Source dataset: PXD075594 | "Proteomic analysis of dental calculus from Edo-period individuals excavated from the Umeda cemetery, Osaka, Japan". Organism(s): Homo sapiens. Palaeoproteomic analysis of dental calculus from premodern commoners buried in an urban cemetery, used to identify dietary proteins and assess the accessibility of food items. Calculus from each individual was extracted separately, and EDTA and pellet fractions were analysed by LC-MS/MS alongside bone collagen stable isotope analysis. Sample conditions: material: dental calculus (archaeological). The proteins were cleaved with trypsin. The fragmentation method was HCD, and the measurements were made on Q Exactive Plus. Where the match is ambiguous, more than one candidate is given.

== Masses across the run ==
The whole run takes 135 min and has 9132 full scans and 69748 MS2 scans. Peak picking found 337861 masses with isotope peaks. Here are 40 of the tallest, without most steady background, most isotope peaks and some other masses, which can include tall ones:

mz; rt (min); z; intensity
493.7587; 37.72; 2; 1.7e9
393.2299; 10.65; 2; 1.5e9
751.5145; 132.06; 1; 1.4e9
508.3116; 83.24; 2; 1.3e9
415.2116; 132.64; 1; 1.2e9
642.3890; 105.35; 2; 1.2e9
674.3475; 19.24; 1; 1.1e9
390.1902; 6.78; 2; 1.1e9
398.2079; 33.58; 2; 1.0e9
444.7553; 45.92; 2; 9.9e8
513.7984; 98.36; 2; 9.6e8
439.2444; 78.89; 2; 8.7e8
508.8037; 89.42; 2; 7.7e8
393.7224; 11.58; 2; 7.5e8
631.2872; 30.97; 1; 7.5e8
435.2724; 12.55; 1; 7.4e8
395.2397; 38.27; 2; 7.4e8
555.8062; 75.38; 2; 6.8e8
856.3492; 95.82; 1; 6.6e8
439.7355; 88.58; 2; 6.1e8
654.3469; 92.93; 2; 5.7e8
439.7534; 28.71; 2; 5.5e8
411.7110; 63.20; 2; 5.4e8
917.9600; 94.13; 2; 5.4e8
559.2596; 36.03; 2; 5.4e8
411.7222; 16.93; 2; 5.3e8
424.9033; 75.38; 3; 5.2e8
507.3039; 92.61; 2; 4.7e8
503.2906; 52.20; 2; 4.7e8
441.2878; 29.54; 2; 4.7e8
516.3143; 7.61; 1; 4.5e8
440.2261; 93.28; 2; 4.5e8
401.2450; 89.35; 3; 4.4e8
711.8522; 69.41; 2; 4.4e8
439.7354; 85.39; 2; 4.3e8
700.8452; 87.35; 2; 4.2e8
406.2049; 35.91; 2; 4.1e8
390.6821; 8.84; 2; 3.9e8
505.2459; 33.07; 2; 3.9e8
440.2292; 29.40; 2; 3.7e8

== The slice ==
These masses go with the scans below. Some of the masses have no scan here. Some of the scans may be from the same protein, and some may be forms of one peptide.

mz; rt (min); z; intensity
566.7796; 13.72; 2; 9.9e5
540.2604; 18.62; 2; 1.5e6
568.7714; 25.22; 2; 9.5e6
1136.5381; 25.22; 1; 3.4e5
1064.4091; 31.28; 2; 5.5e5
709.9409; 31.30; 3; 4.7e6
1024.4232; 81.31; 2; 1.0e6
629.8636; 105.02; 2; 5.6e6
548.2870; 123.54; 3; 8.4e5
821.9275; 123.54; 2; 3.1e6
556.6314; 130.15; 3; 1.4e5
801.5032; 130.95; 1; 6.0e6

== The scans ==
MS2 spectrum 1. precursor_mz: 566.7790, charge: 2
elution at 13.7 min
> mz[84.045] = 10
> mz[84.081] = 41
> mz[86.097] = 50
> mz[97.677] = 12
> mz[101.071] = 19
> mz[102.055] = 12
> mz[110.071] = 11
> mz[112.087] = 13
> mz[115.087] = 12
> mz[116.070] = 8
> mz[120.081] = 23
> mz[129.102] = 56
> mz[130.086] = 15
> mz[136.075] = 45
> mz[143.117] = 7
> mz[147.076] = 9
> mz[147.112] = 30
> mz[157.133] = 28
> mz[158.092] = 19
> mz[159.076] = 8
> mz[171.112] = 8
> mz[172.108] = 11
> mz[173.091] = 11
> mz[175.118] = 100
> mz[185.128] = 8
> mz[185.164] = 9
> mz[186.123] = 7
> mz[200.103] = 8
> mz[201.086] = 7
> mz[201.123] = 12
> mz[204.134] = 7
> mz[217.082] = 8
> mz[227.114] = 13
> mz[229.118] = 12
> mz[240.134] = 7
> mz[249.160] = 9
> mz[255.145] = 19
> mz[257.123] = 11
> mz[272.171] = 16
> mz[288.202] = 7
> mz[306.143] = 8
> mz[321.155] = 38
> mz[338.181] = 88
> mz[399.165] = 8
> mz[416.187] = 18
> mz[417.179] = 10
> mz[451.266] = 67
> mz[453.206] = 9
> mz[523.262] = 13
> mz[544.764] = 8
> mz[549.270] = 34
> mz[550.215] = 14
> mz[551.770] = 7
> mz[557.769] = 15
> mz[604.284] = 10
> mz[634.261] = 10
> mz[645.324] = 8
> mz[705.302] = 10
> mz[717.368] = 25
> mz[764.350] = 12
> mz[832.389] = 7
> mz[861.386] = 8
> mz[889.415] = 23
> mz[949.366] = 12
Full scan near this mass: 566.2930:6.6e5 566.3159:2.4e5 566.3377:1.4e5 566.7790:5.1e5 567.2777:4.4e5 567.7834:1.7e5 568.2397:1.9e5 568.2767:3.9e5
Best hit: SRGDLATC[+57.0215]PR - 99%
Peak identities: 86.097 -> immonium L/I | 112.087 -> immonium R-NH3 | 158.092 -> y1-NH3 | 175.118 -> y1 | 227.114 -> b2-NH3 | 255.145 -> y2-NH3 | 272.171 -> y2 | 399.165 -> b4-NH3 | 416.187 -> b4 | 523.262 -> y9 2+ | 557.769 -> parent-H2O 2+ | 604.284 -> y5 | 717.368 -> y6 | 832.389 -> y7 | 861.386 -> b8 | 889.415 -> y8

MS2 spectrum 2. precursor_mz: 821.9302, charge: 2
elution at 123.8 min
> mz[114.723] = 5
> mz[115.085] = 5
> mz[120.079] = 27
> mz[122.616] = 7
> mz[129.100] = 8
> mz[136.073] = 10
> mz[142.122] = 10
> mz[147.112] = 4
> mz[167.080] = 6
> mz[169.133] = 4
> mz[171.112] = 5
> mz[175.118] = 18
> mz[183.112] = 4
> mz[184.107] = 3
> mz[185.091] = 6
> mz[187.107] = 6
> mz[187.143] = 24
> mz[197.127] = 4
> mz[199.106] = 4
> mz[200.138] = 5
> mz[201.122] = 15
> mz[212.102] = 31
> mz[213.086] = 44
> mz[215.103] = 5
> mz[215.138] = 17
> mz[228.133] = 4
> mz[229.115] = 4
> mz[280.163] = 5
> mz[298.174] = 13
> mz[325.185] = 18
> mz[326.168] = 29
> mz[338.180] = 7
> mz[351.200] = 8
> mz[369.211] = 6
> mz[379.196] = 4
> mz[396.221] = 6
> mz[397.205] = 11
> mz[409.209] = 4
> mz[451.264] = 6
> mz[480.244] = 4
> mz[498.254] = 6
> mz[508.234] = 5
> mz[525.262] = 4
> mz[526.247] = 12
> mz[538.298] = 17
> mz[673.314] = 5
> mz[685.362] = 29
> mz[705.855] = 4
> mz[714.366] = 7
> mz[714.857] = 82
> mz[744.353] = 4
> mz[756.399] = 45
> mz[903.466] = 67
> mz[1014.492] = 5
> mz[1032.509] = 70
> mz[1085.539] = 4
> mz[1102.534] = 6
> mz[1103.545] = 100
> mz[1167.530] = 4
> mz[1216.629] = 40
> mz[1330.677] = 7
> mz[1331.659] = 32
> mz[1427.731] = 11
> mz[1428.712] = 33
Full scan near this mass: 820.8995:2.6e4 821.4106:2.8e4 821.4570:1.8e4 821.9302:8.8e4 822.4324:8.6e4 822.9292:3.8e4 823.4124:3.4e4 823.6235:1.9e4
Best hit: ITPN[+0.9840]LAEFAFSLYR - 98%
Peak identities: 120.079 -> immonium F | 136.073 -> immonium Y | 171.112 -> int(TP-CO) | 175.118 -> y1 | 183.112 -> int(SL-H2O) | 185.091 -> int(PN[+0.9840]-CO) | 187.143 -> a2 | 197.127 -> b2-H2O | 199.106 -> int(TP) | 201.122 -> int(SL) | 213.086 -> int(PN[+0.9840]) | 215.138 -> b2 | 229.115 -> int(N[+0.9840]L) | 326.168 -> int(PN[+0.9840]L) | 338.180 -> y2 | 397.205 -> int(PN[+0.9840]LA) | 409.209 -> b4-H2O | 451.264 -> y3 | 526.247 -> int(PN[+0.9840]LAE) | 538.298 -> y4 | 673.314 -> int(PN[+0.9840]LAEF) | 685.362 -> y5 | 705.855 -> y12-H2O 2+ | 714.857 -> y12 2+ | 756.399 -> y6 | 903.466 -> y7 | 1014.492 -> y8-H2O | 1032.509 -> y8 | 1085.539 -> y9-H2O | 1103.545 -> y9 | 1216.629 -> y10 | 1331.659 -> y11 | 1428.712 -> y12

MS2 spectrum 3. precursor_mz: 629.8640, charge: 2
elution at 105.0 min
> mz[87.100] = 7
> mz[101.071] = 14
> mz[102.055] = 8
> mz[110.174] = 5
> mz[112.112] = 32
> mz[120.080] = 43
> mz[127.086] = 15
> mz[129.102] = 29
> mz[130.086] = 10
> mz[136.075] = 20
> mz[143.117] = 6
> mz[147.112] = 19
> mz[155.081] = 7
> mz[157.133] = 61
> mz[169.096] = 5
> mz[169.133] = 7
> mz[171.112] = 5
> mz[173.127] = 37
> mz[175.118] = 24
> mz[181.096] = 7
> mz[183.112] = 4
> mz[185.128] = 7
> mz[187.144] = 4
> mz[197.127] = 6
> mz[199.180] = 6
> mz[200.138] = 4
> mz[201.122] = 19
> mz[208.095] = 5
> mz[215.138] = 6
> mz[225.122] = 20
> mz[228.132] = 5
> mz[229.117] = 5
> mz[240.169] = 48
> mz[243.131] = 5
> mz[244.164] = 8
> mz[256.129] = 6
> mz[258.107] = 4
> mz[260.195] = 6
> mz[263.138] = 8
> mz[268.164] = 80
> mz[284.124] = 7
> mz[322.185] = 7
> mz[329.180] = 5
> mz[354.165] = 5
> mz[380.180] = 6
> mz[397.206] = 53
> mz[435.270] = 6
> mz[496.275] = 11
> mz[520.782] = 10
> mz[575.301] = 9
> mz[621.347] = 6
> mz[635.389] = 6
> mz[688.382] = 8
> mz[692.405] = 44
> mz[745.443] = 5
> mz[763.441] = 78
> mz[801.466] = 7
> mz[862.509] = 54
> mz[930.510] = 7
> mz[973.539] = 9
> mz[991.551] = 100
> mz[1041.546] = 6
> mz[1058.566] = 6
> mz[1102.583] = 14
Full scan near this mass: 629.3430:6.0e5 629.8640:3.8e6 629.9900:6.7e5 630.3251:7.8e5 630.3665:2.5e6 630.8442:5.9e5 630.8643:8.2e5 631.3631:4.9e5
Best hit: [+26.0157]-IQEVAGSLIFR - 85%; or other - 15%
Peak identities: 101.071 -> immonium Q | 102.055 -> immonium E | 112.112 -> a1 | 120.080 -> immonium F | 143.117 -> int(VA-CO) | 171.112 -> int(VA) | 173.127 -> int(SL-CO) | 175.118 -> y1 | 183.112 -> int(SL-H2O) | 201.122 -> int(SL) | 228.132 -> int(VAG) | 229.117 -> int(EV) | 240.169 -> a2 | 258.107 -> int(QE) | 268.164 -> b2 | 322.185 -> y2 | 329.180 -> int(AGSL) | 380.180 -> b3-NH3 | 397.206 -> b3 | 435.270 -> y3 | 496.275 -> b4 | 621.347 -> parent-NH3 2+ | 635.389 -> y5 | 692.405 -> y6 | 763.441 -> y7 | 862.509 -> y8 | 973.539 -> y9-H2O | 991.551 -> y9 | 1102.583 -> y10-NH3

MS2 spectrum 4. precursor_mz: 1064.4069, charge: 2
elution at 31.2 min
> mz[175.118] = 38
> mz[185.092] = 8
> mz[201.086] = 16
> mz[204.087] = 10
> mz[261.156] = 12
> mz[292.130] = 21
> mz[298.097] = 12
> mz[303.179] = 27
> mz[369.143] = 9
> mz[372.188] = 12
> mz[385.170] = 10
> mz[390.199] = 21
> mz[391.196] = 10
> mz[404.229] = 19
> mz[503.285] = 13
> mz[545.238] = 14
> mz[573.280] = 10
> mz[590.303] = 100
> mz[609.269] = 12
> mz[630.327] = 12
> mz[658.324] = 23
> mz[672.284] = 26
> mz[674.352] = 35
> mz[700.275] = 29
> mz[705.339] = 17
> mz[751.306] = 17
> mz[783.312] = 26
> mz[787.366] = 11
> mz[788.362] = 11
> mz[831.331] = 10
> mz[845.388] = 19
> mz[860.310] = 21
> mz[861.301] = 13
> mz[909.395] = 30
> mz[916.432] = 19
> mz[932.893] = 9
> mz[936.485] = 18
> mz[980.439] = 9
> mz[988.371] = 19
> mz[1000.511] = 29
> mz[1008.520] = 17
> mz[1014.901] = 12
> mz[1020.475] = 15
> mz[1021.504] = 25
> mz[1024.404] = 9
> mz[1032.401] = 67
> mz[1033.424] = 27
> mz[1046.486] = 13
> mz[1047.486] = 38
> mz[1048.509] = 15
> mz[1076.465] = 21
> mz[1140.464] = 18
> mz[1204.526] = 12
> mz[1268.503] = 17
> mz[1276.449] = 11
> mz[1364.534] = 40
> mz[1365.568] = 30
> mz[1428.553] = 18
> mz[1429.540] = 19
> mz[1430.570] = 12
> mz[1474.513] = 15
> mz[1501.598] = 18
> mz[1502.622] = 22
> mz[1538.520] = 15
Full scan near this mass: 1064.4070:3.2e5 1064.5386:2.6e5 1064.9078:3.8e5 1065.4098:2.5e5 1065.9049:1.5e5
Best hit: AETTC[+57.0215]HC[+57.0215]QC[+57.0215]AGM[+15.9949]DWTGAR - 99%
Peak identities: 175.118 -> y1 | 201.086 -> b2 | 303.179 -> y3 | 385.170 -> b4-H2O | 404.229 -> y4 | 573.280 -> y5-NH3 | 590.303 -> y5 | 672.284 -> a6 | 700.275 -> b6 | 705.339 -> y6 | 751.306 -> y13-CH4SO 2+ | 783.312 -> y13 2+ | 860.310 -> b7 | 909.395 -> y8 | 916.432 -> y9-CH4SO | 980.439 -> y9 | 988.371 -> b8 | 1076.465 -> y10-CH4SO | 1140.464 -> y10 | 1204.526 -> y11-CH4SO | 1268.503 -> y11 | 1276.449 -> b11 | 1428.553 -> y12 | 1474.513 -> b13-CH4SO | 1538.520 -> b13

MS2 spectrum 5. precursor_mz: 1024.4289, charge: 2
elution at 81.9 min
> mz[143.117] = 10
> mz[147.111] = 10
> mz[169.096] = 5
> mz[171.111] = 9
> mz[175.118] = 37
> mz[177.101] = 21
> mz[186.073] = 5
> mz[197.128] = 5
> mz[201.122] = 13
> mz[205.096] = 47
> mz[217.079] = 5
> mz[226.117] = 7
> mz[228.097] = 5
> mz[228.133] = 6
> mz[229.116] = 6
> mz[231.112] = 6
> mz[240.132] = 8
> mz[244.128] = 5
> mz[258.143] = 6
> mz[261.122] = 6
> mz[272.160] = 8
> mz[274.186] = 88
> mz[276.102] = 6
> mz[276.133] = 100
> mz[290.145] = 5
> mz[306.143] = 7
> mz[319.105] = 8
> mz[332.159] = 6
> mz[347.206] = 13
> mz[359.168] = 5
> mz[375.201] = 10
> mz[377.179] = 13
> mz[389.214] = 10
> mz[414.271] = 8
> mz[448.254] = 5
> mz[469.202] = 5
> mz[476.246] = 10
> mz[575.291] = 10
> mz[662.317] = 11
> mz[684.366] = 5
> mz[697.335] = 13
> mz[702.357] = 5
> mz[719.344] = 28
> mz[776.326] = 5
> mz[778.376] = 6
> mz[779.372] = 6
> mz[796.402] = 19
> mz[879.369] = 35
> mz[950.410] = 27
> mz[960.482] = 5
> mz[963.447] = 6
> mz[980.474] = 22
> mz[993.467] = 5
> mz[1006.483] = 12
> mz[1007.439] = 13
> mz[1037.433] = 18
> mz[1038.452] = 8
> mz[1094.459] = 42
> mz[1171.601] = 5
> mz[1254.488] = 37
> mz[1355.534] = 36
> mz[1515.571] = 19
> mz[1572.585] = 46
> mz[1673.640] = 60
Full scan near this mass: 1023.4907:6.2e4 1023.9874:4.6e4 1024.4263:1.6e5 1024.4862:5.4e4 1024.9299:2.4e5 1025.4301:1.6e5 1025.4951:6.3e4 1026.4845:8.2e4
Best hit: GFAVTGC[+57.0215]TC[+57.0215]GSAC[+57.0215]GSWDVR - 99%
Peak identities: 143.117 -> int(AV-CO) | 171.111 -> int(AV) | 175.118 -> y1 | 177.101 -> a2 | 201.122 -> int(VT) | 205.096 -> b2 | 240.132 -> int(VTG-H2O) | 258.143 -> int(VTG) | 272.160 -> int(AVT) | 274.186 -> y2 | 276.133 -> b3 | 319.105 -> int(TGC[+57.0215]) | 347.206 -> a4 | 375.201 -> b4 | 389.214 -> y3 | 448.254 -> a5 | 476.246 -> b5 | 575.291 -> y4 | 662.317 -> y5 | 719.344 -> y6 | 776.326 -> b8-H2O | 879.369 -> y7 | 950.410 -> y8 | 1037.433 -> y9 | 1094.459 -> y10 | 1254.488 -> y11 | 1355.534 -> y12 | 1515.571 -> y13 | 1572.585 -> y14 | 1673.640 -> y15

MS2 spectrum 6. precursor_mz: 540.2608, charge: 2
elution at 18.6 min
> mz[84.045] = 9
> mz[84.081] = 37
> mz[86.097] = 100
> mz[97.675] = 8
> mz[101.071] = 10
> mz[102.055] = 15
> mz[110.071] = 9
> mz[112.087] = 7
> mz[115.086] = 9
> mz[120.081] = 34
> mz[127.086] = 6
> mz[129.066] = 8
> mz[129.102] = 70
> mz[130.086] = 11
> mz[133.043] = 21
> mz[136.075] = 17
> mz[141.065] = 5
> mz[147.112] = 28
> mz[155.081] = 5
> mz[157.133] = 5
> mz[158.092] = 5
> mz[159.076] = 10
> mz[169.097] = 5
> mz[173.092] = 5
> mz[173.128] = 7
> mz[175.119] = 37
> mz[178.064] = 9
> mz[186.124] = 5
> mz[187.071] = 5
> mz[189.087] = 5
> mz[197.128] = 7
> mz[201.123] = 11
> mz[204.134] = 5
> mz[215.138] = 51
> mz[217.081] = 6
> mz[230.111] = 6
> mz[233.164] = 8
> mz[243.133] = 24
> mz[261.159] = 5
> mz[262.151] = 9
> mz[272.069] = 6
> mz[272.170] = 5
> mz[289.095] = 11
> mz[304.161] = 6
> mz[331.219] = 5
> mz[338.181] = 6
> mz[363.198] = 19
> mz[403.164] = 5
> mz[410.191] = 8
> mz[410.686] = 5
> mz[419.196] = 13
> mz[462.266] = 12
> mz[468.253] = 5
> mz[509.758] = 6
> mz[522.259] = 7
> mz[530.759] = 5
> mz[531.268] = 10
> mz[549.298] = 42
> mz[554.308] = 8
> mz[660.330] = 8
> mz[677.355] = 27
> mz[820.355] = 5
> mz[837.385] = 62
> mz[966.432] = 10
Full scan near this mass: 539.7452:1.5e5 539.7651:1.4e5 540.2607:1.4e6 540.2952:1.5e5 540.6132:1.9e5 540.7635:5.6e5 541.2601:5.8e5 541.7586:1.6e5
Best hit: LEC[+57.0215]QSVTSR - 99%
Peak identities: 84.045 -> immonium E-H2O | 86.097 -> immonium L/I | 101.071 -> immonium Q | 102.055 -> immonium E | 112.087 -> immonium R-NH3 | 133.043 -> immonium C(cam) | 158.092 -> y1-NH3 | 173.128 -> int(VT-CO) | 175.119 -> y1 | 189.087 -> int(TS) | 201.123 -> int(VT) | 215.138 -> a2 | 243.133 -> b2 | 262.151 -> y2 | 289.095 -> int(C[+57.0215]Q) | 363.198 -> y3 | 403.164 -> b3 | 410.191 -> y7-H2O 2+ | 410.686 -> y7-NH3 2+ | 419.196 -> y7 2+ | 462.266 -> y4 | 549.298 -> y5 | 660.330 -> y6-NH3 | 677.355 -> y6 | 820.355 -> y7-NH3 | 837.385 -> y7 | 966.432 -> y8

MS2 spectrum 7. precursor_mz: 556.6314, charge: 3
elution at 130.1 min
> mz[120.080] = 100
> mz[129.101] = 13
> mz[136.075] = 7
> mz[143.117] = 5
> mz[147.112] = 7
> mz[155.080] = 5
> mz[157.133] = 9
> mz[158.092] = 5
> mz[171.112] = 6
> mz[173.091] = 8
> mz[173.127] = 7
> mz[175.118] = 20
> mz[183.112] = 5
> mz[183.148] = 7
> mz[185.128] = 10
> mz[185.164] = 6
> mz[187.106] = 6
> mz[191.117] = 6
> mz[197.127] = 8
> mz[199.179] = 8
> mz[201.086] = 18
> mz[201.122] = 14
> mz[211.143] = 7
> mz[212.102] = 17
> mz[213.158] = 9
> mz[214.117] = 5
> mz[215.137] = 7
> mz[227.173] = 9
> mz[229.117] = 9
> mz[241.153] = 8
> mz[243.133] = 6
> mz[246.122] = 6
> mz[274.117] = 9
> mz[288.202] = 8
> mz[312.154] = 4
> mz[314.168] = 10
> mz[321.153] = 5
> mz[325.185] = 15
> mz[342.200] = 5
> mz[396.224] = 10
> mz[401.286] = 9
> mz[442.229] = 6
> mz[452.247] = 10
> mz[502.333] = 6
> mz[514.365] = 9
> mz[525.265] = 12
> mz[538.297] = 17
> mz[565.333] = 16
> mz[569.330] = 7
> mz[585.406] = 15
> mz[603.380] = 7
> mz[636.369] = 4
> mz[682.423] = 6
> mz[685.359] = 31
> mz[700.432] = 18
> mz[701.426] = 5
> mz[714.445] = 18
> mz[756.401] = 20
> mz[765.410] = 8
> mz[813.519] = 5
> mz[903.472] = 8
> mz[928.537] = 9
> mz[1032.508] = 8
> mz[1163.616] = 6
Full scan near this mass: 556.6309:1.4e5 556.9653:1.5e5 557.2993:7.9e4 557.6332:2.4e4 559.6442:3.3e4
Compared with scan 2, the neutral mass is about 25.03 Da heavier. Recurring here: scan 2's y1, y4, y5, y6, y7 and y8.
Best hit: [+26.0157]-ITPNLAEFAFSLYR - 70%; or other - 30%
Peak identities: 120.080 -> immonium F | 136.075 -> immonium Y | 157.133 -> int(LA-CO) | 158.092 -> y1-NH3 | 173.091 -> int(AE-CO) | 173.127 -> int(SL-CO) | 175.118 -> y1 | 183.112 -> int(SL-H2O) | 185.128 -> int(LA) | 201.086 -> int(AE) | 201.122 -> int(SL) | 212.102 -> int(PN) | 213.158 -> a2 | 241.153 -> b2 | 314.168 -> int(LAE) | 321.153 -> y2-NH3 | 325.185 -> int(PNL) | 396.224 -> int(PNLA) | 452.247 -> b4 | 525.265 -> int(PNLAE) | 538.297 -> y4 | 565.333 -> b5 | 636.369 -> b6 | 685.359 -> y5 | 756.401 -> y6 | 765.410 -> b7 | 903.472 -> y7 | 1032.508 -> y8

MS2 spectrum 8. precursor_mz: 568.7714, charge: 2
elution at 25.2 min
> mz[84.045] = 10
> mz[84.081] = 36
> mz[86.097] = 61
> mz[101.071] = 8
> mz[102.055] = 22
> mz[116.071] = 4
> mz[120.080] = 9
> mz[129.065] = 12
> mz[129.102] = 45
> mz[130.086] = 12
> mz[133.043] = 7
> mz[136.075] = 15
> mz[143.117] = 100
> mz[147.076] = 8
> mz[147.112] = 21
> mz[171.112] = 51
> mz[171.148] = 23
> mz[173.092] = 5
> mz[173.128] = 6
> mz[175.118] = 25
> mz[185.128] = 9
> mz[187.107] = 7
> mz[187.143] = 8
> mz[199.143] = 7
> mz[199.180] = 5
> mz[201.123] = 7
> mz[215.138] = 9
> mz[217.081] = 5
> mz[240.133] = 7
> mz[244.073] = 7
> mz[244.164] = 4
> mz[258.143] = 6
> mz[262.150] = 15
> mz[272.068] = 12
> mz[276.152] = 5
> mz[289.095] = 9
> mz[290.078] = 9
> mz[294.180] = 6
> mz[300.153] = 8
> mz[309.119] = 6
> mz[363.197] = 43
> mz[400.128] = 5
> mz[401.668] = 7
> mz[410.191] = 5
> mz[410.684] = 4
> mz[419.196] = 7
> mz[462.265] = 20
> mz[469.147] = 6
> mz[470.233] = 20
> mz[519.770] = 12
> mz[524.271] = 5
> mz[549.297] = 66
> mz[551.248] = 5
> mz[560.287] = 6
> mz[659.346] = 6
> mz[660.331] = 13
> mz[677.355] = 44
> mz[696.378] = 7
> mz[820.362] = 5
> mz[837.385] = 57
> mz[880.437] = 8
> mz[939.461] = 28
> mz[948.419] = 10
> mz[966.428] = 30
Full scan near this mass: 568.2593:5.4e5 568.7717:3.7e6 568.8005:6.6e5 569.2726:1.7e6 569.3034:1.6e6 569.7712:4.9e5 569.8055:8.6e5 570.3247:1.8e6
Compared with scan 6, this peptide measures about 57.02 Da heavier. The peaks in common include scan 6's y2, y3, y4, y5, y6, y7, y7 2+ and y8. Shifted by that mass: that scan's b2 to 300.153 (b3 here).
Best hit: GLEC[+57.0215]QSVTSR - 99%
Peak identities: 84.045 -> immonium E-H2O | 86.097 -> immonium L/I | 101.071 -> immonium Q | 102.055 -> immonium E | 133.043 -> immonium C(cam) | 143.117 -> a2 | 171.112 -> b2 | 173.128 -> int(VT-CO) | 175.118 -> y1 | 187.107 -> int(SV) | 201.123 -> int(VT) | 262.150 -> y2 | 272.068 -> int(EC[+57.0215]-H2O) | 289.095 -> int(C[+57.0215]Q) | 290.078 -> int(EC[+57.0215]) | 300.153 -> b3 | 363.197 -> y3 | 410.191 -> y7-H2O 2+ | 410.684 -> y7-NH3 2+ | 419.196 -> y7 2+ | 462.265 -> y4 | 549.297 -> y5 | 659.346 -> y6-H2O | 660.331 -> y6-NH3 | 677.355 -> y6 | 820.362 -> y7-NH3 | 837.385 -> y7 | 948.419 -> y8-H2O | 966.428 -> y8

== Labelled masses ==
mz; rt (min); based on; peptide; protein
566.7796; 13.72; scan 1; SRGDLATC[+57.0215]PR; RETN
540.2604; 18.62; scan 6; LEC[+57.0215]QSVTSR; RETN
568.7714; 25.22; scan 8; GLEC[+57.0215]QSVTSR; RETN
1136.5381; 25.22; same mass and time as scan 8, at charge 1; GLEC[+57.0215]QSVTSR; RETN
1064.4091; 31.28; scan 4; AETTC[+57.0215]HC[+57.0215]QC[+57.0215]AGM[+15.9949]DWTGAR; RETN
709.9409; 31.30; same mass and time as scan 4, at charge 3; AETTC[+57.0215]HC[+57.0215]QC[+57.0215]AGM[+15.9949]DWTGAR; RETN
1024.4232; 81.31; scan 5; GFAVTGC[+57.0215]TC[+57.0215]GSAC[+57.0215]GSWDVR; RETN
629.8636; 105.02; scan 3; [+26.0157]-IQEVAGSLIFR; RETN
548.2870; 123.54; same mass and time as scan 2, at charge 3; ITPN[+0.9840]LAEFAFSLYR; SERPINA1
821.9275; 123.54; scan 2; ITPN[+0.9840]LAEFAFSLYR; SERPINA1
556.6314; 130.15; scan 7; [+26.0157]-ITPNLAEFAFSLYR (uncertain); SERPINA1, if the peptide is right
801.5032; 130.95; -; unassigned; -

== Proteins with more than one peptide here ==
- Scans 1, 3, 4, 5, 6 and 8: 6 peptides of Resistin (RETN, Q9HD89). These scans cover residues 32-42 and 48-102 of its 108 residues.